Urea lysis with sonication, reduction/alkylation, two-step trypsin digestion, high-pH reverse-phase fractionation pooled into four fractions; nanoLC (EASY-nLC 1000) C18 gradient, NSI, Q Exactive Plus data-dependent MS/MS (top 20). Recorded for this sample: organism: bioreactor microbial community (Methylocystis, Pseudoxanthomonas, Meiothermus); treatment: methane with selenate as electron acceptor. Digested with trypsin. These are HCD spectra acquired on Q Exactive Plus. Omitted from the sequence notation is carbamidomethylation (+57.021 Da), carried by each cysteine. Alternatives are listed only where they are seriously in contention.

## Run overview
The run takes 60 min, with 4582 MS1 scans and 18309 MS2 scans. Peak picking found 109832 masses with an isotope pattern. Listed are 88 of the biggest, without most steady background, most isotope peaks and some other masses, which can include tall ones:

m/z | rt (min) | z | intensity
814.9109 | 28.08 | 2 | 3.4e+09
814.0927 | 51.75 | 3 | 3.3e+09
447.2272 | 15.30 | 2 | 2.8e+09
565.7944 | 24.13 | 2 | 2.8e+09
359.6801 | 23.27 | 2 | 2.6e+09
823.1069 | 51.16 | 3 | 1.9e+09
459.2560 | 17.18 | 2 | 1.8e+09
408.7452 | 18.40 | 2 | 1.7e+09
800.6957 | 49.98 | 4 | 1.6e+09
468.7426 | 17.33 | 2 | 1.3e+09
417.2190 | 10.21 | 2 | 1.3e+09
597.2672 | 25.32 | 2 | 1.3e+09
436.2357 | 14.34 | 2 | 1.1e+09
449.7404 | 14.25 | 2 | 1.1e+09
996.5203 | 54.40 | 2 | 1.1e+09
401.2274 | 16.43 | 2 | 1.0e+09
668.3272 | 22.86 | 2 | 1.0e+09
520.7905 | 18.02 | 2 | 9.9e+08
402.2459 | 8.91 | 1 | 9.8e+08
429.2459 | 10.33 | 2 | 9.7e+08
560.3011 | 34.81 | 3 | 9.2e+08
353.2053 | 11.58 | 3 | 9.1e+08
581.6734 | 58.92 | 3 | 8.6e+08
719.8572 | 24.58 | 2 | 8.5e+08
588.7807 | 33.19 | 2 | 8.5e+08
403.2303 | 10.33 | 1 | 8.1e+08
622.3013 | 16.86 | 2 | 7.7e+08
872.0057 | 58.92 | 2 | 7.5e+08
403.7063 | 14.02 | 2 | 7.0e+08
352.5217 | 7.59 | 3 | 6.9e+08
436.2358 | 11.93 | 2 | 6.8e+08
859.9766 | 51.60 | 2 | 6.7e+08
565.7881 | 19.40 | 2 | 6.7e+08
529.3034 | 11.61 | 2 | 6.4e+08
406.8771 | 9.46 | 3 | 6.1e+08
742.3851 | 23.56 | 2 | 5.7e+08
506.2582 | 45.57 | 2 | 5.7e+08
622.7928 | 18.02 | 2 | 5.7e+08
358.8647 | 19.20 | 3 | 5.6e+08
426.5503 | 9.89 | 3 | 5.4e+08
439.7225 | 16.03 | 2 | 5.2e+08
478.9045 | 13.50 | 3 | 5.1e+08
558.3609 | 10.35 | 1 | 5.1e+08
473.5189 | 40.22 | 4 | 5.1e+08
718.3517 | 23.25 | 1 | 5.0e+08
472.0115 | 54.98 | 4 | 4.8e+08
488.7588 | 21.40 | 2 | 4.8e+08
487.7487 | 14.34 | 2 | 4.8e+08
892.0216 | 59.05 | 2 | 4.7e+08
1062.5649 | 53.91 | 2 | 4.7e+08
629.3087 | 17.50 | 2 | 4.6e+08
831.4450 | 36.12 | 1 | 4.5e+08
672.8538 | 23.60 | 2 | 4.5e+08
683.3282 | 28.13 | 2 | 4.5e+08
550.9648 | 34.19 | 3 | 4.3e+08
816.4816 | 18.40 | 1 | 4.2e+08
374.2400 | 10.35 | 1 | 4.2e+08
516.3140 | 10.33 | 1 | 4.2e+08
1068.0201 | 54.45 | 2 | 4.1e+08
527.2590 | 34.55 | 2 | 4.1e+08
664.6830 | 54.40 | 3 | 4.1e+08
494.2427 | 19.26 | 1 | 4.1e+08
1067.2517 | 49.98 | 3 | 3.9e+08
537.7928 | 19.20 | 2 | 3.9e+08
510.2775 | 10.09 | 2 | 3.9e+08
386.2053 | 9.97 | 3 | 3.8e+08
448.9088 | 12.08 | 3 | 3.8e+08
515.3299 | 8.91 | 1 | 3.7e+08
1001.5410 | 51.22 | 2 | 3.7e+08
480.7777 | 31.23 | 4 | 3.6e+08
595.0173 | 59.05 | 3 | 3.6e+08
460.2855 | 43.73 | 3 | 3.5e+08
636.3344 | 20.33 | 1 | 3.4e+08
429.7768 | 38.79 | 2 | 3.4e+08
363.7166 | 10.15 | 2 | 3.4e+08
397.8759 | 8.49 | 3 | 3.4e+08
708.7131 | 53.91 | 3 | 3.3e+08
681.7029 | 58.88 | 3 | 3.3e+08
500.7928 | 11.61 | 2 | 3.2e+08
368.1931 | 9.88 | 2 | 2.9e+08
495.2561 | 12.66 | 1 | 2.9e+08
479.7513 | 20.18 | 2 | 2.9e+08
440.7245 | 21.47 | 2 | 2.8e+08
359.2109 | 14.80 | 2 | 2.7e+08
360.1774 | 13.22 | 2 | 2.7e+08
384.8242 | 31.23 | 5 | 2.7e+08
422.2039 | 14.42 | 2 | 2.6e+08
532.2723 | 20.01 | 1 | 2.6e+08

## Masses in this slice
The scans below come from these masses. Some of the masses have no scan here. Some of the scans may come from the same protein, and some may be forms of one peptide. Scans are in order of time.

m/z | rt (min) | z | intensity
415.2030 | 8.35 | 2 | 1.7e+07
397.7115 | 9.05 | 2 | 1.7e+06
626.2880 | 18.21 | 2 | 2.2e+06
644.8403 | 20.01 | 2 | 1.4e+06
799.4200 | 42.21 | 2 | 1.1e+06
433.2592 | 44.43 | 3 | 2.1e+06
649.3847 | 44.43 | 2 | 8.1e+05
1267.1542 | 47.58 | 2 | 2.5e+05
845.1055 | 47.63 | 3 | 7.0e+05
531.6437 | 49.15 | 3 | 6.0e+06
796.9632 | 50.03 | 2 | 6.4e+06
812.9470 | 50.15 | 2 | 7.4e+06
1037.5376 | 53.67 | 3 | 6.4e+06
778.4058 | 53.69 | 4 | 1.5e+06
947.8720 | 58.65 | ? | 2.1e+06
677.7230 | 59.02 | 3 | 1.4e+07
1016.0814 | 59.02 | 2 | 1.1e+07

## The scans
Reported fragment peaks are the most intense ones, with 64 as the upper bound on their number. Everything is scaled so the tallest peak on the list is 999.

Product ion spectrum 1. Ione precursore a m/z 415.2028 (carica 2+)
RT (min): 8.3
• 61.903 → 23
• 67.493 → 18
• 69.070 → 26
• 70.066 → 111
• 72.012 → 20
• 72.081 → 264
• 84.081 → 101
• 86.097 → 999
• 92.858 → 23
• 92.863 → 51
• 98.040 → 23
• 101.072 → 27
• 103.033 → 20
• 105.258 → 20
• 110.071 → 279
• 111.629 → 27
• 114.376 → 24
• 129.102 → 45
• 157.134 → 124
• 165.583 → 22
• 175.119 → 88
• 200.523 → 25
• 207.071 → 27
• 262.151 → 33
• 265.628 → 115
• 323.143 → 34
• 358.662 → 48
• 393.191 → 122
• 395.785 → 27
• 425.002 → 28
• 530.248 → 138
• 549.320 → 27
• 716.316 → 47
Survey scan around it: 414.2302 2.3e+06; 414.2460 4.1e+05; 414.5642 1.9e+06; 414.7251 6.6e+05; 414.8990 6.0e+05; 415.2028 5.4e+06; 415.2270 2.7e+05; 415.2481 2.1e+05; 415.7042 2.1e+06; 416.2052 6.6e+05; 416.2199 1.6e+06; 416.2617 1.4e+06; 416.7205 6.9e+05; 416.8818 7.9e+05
Interpretation: IADHMSR - 0.99
Matched peaks: 86.10 (immonium L/I) | 110.07 (immonium H) | 530.25 (y4) | 157.13 (a2) | 393.19 (y3) | 265.63 (y4^2+) | 175.12 (y1) | 358.66 (y6^2+) | 716.32 (y6) | 323.14 (y5^2+) | 262.15 (y2)

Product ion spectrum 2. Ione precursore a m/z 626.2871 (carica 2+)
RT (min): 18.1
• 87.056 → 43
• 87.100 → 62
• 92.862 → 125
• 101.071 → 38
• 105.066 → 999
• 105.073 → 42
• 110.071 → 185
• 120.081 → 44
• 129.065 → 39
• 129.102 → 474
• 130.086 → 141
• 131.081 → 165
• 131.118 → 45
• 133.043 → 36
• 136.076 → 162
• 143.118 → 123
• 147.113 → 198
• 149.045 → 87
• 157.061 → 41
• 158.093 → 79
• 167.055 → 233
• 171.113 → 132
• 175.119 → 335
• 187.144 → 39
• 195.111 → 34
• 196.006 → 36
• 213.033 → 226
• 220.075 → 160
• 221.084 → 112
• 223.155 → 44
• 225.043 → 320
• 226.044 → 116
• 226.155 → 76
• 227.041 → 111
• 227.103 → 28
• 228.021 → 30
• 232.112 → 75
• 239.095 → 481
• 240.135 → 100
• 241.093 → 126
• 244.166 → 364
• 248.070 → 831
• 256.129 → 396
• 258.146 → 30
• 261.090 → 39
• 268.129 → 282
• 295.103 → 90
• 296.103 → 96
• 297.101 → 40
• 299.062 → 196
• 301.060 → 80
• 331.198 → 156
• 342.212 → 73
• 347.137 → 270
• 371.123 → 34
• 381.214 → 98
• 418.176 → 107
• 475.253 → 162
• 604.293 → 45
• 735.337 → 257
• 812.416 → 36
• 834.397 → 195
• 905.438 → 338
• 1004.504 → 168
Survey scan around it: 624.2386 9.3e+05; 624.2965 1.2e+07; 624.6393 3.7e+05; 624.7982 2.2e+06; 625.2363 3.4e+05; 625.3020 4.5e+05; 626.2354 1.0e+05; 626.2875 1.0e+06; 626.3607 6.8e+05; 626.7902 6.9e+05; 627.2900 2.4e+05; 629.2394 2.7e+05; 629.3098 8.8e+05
Interpretation: SCVAVMEGSSPK - 0.99
Matched peaks: 248.07 (b2) | 129.10 (y1-H2O) | 244.17 (y2) | 905.44 (y9) | 347.14 (b3) | 735.34 (y7) | 147.11 (y1) | 834.40 (y8) | 1004.50 (y10) | 475.25 (y5) | 220.08 (a2) | 331.20 (y3) | 130.09 (y1-NH3) | 418.18 (b4) | 226.16 (y2-H2O) | 604.29 (y6) | 133.04 (immonium C(cam))

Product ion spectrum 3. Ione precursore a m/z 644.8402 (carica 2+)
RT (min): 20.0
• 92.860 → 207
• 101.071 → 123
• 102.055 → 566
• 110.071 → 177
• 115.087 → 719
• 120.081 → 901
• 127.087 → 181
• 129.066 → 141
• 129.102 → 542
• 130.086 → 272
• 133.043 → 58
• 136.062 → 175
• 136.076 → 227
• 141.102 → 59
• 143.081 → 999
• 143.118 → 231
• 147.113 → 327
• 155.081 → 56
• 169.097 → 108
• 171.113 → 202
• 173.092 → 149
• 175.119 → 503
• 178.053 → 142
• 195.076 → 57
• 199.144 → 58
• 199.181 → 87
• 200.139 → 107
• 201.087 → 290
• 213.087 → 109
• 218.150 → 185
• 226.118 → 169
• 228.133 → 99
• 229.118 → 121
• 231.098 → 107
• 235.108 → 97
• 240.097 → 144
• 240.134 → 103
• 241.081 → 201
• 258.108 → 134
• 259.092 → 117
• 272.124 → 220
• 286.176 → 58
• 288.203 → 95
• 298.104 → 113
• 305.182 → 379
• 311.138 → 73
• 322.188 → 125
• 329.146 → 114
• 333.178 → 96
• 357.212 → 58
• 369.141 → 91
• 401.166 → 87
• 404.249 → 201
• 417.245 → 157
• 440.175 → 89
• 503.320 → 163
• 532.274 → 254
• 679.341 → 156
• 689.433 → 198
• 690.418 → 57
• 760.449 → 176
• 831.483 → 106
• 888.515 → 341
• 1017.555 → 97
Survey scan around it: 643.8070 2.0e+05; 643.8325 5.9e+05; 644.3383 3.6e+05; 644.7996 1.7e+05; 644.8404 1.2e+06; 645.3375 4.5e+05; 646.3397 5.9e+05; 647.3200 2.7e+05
Interpretation: AAEEGAASVVVSAK - 0.99
Matched peaks: 143.08 (b2) | 115.09 (a2) | 102.06 (immonium E) | 129.10 (y1-H2O) | 305.18 (y3) | 888.52 (y10) | 147.11 (y1) | 130.09 (y1-NH3) | 272.12 (b3) | 404.25 (y4) | 218.15 (y2) | 760.45 (y8) | 503.32 (y5) | 240.10 (EGA-H2O internal) | 258.11 (EGA internal) | 329.15 (EGAA internal) | 200.14 (y2-H2O) | 1017.56 (y11) | 440.18 (b5-H2O) | 401.17 (b4) | 286.18 (SVV internal) | 357.21 (ASVV internal)

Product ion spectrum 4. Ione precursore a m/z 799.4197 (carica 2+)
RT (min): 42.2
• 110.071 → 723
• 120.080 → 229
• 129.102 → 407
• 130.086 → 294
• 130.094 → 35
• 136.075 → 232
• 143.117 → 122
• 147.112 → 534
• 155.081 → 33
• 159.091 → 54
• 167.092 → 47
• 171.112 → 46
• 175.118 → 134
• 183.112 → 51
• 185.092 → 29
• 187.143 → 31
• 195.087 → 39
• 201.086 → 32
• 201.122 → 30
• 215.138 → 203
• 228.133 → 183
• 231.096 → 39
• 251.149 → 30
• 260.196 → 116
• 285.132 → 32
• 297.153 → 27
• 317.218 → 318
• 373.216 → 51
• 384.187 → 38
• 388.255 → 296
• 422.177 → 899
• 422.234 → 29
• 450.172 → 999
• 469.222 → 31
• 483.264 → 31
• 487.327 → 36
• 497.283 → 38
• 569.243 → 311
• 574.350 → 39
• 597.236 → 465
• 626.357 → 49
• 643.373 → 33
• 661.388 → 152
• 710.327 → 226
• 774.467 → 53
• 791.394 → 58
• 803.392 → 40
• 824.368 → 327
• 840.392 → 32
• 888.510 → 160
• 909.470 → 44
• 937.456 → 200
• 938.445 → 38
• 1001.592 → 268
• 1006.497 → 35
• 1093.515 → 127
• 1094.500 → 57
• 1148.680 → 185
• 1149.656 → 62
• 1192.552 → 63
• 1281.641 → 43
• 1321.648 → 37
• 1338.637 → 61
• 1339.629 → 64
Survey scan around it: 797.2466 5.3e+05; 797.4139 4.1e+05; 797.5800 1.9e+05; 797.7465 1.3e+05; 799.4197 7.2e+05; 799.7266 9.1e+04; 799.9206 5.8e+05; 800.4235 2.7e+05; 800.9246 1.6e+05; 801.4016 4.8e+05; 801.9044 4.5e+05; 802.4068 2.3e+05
Interpretation: (pyro)-QGSGHFINISSVAGIK - 0.99
Matched peaks: 450.17 (b5) | 422.18 (a5) | 110.07 (immonium H) | 147.11 (y1) | 597.24 (b6) | 129.10 (y1-H2O) | 824.37 (b8) | 317.22 (y3) | 569.24 (a6) | 388.26 (y4) | 130.09 (y1-NH3) | 1001.59 (y10) | 120.08 (immonium F) | 710.33 (b7) | 937.46 (b9) | 1148.68 (y11) | 228.13 (IN internal) | 888.51 (y9) | 661.39 (y7) | 1093.52 (b11-H2O) | 143.12 (VA-CO internal) | 260.20 (y2) | 1339.63 (b14 M+1) | 1192.55 (b12-H2O) | 1338.64 (b14) | 1094.50 (b11-NH3) | 774.47 (y8) | 183.11 (IS-H2O internal) | 167.09 (GH-CO internal) | 171.11 (VA internal) | 1281.64 (b13) | 574.35 (y6) | 195.09 (GH internal) | 487.33 (y5) | 643.37 (y12^2+) | 285.13 (HF internal) | 469.22 (b9^2+) | 201.12 (IS internal)

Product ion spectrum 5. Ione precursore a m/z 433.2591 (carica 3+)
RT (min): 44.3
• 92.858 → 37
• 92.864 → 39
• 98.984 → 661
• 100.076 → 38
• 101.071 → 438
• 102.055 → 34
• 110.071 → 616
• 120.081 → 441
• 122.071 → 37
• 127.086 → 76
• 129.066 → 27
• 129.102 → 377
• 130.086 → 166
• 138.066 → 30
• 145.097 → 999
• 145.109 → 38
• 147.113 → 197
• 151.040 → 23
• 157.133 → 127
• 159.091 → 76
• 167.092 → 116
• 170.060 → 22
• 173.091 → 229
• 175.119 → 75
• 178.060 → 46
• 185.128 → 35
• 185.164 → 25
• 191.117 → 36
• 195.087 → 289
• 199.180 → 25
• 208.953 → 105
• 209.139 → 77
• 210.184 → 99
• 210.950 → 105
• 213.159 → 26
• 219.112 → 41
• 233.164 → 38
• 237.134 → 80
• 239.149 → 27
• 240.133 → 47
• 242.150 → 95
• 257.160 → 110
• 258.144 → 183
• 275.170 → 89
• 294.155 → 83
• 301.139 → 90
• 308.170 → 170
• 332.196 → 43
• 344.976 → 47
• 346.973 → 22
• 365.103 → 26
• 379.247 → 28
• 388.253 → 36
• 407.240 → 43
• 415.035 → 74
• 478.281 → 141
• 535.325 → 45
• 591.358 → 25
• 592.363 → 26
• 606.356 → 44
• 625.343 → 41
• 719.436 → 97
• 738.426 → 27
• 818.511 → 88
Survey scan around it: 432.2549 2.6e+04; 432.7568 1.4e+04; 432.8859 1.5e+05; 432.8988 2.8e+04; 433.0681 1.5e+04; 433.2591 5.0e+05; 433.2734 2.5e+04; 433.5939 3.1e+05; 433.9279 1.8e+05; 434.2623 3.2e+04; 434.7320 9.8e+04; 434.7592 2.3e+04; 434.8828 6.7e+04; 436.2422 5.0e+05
Interpretation: TAIGHVLAFLQK - 0.99
Matched peaks: 145.10 (a2) | 110.07 (immonium H) | 120.08 (immonium F) | 101.07 (immonium Q) | 129.10 (y1-H2O) | 195.09 (GH internal) | 173.09 (b2) | 147.11 (y1) | 258.14 (y2-NH3) | 308.17 (IGH internal) | 130.09 (y1-NH3) | 478.28 (y8^2+) | 157.13 (AI-CO internal) | 167.09 (GH-CO internal) | 257.16 (y2-H2O) | 719.44 (y6) | 242.15 (LQ internal) | 275.17 (y2) | 818.51 (y7) | 294.16 (GHV internal) | 237.13 (HV internal) | 209.14 (HV-CO internal) | 535.33 (y4) | 606.36 (y5) | 407.24 (IGHV internal) | 332.20 (LAF internal) | 219.11 (AF internal) | 388.25 (y3) | 191.12 (AF-CO internal) | 185.13 (AI internal) | 213.16 (VL internal) | 185.16 (VL-CO internal)

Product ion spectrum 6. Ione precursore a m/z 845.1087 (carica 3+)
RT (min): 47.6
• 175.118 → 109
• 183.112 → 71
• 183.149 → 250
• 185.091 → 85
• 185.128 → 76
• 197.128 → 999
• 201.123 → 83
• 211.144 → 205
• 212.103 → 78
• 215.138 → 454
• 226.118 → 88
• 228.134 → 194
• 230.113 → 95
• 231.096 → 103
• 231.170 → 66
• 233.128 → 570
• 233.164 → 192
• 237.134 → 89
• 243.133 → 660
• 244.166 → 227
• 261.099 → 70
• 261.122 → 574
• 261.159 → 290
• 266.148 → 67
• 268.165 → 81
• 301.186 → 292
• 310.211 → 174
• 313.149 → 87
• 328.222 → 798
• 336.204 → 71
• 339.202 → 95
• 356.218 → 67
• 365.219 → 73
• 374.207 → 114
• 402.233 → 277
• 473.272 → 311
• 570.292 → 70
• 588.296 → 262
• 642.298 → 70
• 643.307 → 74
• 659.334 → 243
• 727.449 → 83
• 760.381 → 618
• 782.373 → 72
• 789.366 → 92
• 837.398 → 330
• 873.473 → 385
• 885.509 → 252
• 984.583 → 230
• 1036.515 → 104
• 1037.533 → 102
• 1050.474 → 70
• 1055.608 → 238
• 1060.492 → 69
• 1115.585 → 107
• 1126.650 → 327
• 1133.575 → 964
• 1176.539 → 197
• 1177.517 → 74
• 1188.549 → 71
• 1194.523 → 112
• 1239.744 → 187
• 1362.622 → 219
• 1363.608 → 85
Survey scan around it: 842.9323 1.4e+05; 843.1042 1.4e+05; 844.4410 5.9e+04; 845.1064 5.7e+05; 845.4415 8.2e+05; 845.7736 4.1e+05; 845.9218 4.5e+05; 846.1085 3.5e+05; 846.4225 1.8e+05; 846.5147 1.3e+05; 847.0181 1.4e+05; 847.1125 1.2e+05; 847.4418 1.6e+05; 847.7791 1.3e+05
Interpretation: IELSSATQTEINLPYITADATGPK - 0.99
Matched peaks: 1133.58 (y11) | 328.22 (a3) | 243.13 (b2) | 760.38 (y8) | 261.12 (PY internal) | 233.13 (PY-CO internal) | 215.14 (a2) | 873.47 (y9) | 473.27 (y5) | 301.19 (y3) | 402.23 (y4) | 588.30 (y6) | 183.15 (LP-CO internal) | 659.33 (y7) | 244.17 (y2) | 211.14 (LP internal) | 228.13 (y5-H2O^2+) | 374.21 (LPY internal) | 1115.59 (y11-H2O) | 1036.52 (y10) | 231.10 (TE internal) | 230.11 (TQ internal) | 201.12 (LS internal) | 212.10 (TQ-H2O internal) | 183.11 (LS-H2O internal) | 570.29 (y6-H2O) | 642.30 (y7-NH3) | 356.22 (b3)

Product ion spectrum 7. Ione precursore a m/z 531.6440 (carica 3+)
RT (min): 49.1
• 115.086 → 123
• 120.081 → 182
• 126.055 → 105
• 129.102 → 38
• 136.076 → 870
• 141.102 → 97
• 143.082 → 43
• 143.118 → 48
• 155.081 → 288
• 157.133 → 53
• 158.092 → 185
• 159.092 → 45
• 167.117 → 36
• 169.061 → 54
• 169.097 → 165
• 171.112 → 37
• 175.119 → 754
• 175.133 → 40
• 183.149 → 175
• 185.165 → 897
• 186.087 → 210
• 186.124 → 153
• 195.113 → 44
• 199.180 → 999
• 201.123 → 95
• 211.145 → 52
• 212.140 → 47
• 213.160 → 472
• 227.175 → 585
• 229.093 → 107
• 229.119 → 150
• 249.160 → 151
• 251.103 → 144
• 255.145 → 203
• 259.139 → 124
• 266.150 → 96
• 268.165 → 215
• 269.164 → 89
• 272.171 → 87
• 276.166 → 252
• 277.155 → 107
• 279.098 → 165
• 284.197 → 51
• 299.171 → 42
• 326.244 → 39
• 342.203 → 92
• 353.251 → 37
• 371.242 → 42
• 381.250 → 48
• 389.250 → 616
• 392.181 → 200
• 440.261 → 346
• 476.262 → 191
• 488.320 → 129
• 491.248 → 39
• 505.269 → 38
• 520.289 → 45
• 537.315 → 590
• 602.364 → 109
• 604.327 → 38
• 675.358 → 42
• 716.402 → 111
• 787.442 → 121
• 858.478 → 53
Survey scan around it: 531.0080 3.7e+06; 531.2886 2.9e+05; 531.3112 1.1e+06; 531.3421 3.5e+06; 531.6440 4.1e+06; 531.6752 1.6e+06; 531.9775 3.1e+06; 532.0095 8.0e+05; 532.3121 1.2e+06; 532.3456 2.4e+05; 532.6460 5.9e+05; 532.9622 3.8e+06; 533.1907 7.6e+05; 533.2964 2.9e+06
Interpretation: LLGQFDLVGIPPAPR - 0.80; else LLGQFDLVGLPPAPR - 0.20
Matched peaks (first sequence): 199.18 (a2) | 175.12 (y1) | 537.32 (y5) | 227.18 (b2) | 440.26 (y4) | 268.17 (GIP internal) | 255.15 (y2-NH3) | 158.09 (y1-NH3) | 120.08 (immonium F) | 787.44 (b7) | 266.15 (PPA internal) | 269.16 (y5^2+) | 272.17 (y2) | 284.20 (b3) | 520.29 (y5-NH3) | 299.17 (LGQ internal) | 675.36 (y13-NH3^2+)

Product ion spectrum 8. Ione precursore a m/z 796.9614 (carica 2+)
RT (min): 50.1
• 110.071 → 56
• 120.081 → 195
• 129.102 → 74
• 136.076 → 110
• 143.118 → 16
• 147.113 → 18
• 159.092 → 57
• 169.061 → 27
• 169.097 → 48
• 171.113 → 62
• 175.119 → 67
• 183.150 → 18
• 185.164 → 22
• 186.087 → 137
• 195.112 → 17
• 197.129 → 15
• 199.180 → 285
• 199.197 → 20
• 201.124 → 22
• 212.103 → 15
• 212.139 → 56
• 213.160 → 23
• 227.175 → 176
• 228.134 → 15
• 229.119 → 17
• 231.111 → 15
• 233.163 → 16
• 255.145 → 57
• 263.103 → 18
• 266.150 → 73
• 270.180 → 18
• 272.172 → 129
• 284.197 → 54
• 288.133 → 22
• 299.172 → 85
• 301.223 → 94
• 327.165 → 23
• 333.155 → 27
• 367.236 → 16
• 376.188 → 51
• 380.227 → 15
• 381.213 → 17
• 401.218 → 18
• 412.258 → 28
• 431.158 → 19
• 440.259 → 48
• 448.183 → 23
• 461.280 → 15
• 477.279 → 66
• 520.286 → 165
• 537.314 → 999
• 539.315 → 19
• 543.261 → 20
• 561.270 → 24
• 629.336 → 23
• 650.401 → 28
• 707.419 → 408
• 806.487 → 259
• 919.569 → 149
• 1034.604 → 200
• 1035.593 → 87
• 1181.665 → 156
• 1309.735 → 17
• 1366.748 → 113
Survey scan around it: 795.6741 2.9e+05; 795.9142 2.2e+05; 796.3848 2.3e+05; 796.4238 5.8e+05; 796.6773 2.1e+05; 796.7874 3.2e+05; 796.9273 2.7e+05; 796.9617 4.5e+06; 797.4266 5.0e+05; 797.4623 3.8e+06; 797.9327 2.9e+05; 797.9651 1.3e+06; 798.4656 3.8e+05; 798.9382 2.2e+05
Interpretation: LLGQFDLVGIPPAPR - 0.80; else LLGQFDLVGLPPAPR - 0.20
Matched peaks (first sequence): 537.31 (y5) | 707.42 (y7) | 199.18 (a2) | 806.49 (y8) | 1034.60 (y10) | 120.08 (immonium F) | 227.18 (b2) | 520.29 (y5-NH3) | 1181.67 (y11) | 919.57 (y9) | 186.09 (GQ internal) | 272.17 (y2) | 1366.75 (y13) | 299.17 (LGQ internal) | 266.15 (PPA internal) | 175.12 (y1) | 171.11 (LG internal) | 255.15 (y2-NH3) | 284.20 (b3) | 376.19 (FDL internal) | 440.26 (y4) | 169.10 (PA internal) | 650.40 (y6) | 412.26 (b4) | 333.16 (GQF internal) | 448.18 (GQFD internal) | 213.16 (LV internal) | 201.12 (DL-CO internal) | 185.16 (LV-CO internal) | 263.10 (FD internal) | 270.18 (LVG internal) | 1309.74 (y12) | 229.12 (DL internal) | 195.11 (PP internal) | 143.12 (LG-CO internal) | 367.24 (VGIP internal)

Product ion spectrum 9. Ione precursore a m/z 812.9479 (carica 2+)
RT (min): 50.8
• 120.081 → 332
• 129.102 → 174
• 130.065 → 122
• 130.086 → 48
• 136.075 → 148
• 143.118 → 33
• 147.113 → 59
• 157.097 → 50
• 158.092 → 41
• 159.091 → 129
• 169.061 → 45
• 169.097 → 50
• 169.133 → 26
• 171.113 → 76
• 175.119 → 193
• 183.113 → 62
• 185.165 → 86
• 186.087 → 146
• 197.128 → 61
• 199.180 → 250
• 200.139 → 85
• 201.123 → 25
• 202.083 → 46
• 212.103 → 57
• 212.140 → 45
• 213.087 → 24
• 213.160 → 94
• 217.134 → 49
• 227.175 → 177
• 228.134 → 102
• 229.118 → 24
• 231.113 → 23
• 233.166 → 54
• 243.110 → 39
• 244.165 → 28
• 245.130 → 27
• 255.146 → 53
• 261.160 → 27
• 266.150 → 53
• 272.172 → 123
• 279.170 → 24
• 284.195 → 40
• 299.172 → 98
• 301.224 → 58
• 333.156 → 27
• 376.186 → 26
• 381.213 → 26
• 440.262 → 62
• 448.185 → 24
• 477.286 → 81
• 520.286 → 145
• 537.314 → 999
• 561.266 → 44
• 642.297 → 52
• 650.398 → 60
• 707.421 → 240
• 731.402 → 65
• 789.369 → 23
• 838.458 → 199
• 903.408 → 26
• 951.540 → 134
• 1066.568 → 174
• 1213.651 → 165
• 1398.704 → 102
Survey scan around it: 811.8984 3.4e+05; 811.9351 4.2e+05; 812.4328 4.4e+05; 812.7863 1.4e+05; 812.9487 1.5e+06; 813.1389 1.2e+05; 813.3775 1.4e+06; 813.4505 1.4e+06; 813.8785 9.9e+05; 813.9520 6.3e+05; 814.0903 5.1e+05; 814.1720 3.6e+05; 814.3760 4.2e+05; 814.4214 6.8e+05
Interpretation: LLGQFDLMGIPPAPR - 0.99
Matched peaks: 537.31 (y5) | 120.08 (immonium F) | 199.18 (a2) | 707.42 (y7) | 838.46 (y8) | 175.12 (y1) | 227.18 (b2) | 1066.57 (y10) | 1213.65 (y11) | 186.09 (GQ internal) | 520.29 (y5-NH3) | 951.54 (y9) | 272.17 (y2) | 1398.70 (y13) | 299.17 (LGQ internal) | 171.11 (LG internal) | 440.26 (y4) | 650.40 (y6) | 255.15 (y2-NH3) | 266.15 (PPA internal) | 169.10 (PA internal) | 158.09 (y1-NH3) | 284.20 (b3) | 143.12 (LG-CO internal) | 245.13 (LM internal) | 333.16 (GQF internal) | 376.19 (FDL internal) | 201.12 (DL-CO internal) | 229.12 (DL internal) | 448.19 (GQFD internal)

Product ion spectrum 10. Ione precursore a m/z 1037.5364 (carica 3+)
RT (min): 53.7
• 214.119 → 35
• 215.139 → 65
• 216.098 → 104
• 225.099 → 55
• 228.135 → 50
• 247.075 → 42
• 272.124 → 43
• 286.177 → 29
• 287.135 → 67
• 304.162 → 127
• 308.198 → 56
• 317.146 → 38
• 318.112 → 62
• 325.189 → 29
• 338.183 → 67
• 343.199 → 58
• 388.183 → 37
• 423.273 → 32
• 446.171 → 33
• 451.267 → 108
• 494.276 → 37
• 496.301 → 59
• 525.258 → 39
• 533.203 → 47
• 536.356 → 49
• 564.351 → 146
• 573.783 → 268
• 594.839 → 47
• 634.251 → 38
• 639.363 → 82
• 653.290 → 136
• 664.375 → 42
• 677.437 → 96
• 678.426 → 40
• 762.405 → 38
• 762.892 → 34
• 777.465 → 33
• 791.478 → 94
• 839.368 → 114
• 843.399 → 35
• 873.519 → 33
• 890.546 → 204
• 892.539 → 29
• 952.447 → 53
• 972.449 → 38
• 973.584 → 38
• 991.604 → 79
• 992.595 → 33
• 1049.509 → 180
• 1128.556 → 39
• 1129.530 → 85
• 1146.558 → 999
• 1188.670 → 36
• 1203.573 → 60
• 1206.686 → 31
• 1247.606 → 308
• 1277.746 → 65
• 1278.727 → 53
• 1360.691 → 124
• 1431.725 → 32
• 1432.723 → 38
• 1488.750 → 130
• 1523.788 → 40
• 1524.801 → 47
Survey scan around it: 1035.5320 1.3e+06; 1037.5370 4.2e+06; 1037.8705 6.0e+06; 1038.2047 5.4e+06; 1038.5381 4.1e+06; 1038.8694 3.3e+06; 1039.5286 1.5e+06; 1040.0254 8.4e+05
Interpretation: LLSHLLNVTSQAMDVGALTPPLWGYEER - 0.99
Matched peaks: 1146.56 (y9) | 1247.61 (y10) | 573.78 (y9^2+) | 890.55 (b8) | 1049.51 (y8) | 564.35 (b5) | 653.29 (y5) | 1488.75 (y13) | 304.16 (y2) | 1360.69 (y11) | 839.37 (y6) | 451.27 (b4) | 216.10 (SQ internal) | 677.44 (b6) | 791.48 (b7) | 1129.53 (y9-NH3) | 639.36 (b12^2+) | 287.14 (y2-NH3) | 338.18 (LSH internal) | 215.14 (LT internal) | 318.11 (AMD internal) | 496.30 (b9^2+) | 343.20 (GALT internal) | 308.20 (PPL internal) | 225.10 (SH internal) | 952.45 (y7) | 228.14 (LN internal) | 536.36 (a5) | 1524.80 (b14 M+1) | 594.84 (b11-H2O^2+) | 272.12 (DVG internal) | 247.08 (MD internal) | 1523.79 (b14) | 1128.56 (y9-H2O) | 525.26 (y8^2+) | 762.41 (b14^2+) | 317.15 (TSQ internal) | 1432.72 (y12 M+1) | 973.58 (b9-H2O) | 388.18 (TSQA internal) | 494.28 (PPLW internal) | 1188.67 (b11-H2O) | 214.12 (NV internal) | 873.52 (b8-NH3) | 446.17 (QAMD internal) | 1431.73 (y12) | 423.27 (a4) | 1206.69 (b11) | 286.18 (ALT internal)

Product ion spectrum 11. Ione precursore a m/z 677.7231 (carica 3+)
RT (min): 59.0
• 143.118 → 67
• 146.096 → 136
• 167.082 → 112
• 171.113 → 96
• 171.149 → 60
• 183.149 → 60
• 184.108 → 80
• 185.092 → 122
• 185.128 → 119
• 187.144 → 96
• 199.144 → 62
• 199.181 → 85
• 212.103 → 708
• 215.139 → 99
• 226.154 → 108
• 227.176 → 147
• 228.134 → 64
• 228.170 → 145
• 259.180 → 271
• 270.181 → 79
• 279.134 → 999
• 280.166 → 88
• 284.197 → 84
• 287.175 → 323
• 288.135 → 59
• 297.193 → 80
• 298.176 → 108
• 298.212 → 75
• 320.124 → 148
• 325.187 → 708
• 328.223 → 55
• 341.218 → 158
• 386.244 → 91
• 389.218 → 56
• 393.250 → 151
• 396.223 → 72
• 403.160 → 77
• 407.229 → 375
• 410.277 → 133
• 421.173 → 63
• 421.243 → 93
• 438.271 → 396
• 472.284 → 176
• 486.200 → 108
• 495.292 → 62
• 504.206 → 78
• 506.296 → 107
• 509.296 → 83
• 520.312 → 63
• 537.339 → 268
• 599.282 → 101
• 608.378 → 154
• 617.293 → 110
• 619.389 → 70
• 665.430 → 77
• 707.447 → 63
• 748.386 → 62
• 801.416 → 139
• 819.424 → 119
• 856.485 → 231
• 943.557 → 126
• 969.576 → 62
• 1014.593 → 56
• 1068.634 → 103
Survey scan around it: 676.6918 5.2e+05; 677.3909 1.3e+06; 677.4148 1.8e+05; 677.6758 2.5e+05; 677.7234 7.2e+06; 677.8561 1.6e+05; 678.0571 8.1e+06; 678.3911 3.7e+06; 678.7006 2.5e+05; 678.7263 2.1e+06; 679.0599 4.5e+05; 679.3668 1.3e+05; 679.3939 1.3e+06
Interpretation: DGFTTLLAVVAPNLLVKPY - 0.99
Matched peaks: 279.13 (y2) | 325.19 (PNL internal) | 438.27 (PNLL internal) | 407.23 (y3) | 537.34 (PNLLV internal) | 472.28 (y8^2+) | 341.22 (NLL internal) | 320.12 (b3) | 801.42 (b8-H2O) | 943.56 (y8) | 819.42 (b8) | 617.29 (b6-H2O) | 506.30 (y4) | 284.20 (LAV internal) | 270.18 (AVV internal) | 504.21 (b5-H2O) | 403.16 (b4-H2O) | 665.43 (PNLLVK internal) | 298.21 (LLA internal) | 396.22 (APNL internal) | 421.17 (b4) | 748.39 (b7) | 1014.59 (y9) | 389.22 (y3-H2O) | 328.22 (TLL internal)

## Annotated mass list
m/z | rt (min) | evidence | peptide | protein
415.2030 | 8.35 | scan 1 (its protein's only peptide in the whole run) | IADHMSR | Flagellar motor protein MotA (A0ABX6EIL8) (rests on one peptide)
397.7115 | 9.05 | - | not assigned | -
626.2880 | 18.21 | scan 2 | SCVAVMEGSSPK | a variant or close relative of Chaperone protein DnaK (A0A9W6GRY0)
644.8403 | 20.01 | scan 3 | AAEEGAASVVVSAK | ychF
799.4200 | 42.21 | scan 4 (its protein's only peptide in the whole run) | (pyro)-QGSGHFINISSVAGIK | SDR family oxidoreductase (A0A3G8M372) (rests on one peptide)
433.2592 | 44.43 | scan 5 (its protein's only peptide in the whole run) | TAIGHVLAFLQK | DUF2267 domain-containing protein (A0A9W6GUW1) (rests on one peptide)
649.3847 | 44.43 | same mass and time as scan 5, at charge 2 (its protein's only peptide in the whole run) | TAIGHVLAFLQK | DUF2267 domain-containing protein (A0A9W6GUW1) (rests on one peptide)
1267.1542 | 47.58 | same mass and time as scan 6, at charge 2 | IELSSATQTEINLPYITADATGPK | Chaperone protein DnaK (A0A9W6GRY0)
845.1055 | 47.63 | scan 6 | IELSSATQTEINLPYITADATGPK | Chaperone protein DnaK (A0A9W6GRY0)
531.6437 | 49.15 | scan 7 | LLGQFDLVGIPPAPR (I or L uncertain) | a variant or close relative of Chaperone protein DnaK (A0A9W6GRY0)
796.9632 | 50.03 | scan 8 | LLGQFDLVGIPPAPR (I or L uncertain) | a variant or close relative of Chaperone protein DnaK (A0A9W6GRY0)
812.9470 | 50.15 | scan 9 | LLGQFDLMGIPPAPR | Chaperone protein DnaK (A0A9W6GRY0)
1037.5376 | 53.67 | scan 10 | LLSHLLNVTSQAMDVGALTPPLWGYEER | nuoD
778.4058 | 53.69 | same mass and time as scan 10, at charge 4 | LLSHLLNVTSQAMDVGALTPPLWGYEER | nuoD
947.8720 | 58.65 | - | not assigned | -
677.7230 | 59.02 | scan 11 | DGFTTLLAVVAPNLLVKPY | fae
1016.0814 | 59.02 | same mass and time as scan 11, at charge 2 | DGFTTLLAVVAPNLLVKPY | fae

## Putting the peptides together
- Scans 2, 6, 7, 8 and 9: 4 peptides of Chaperone protein DnaK (dnaK_1, A0A9W6GRY0, Methylocystis echinoides) or of its close relatives.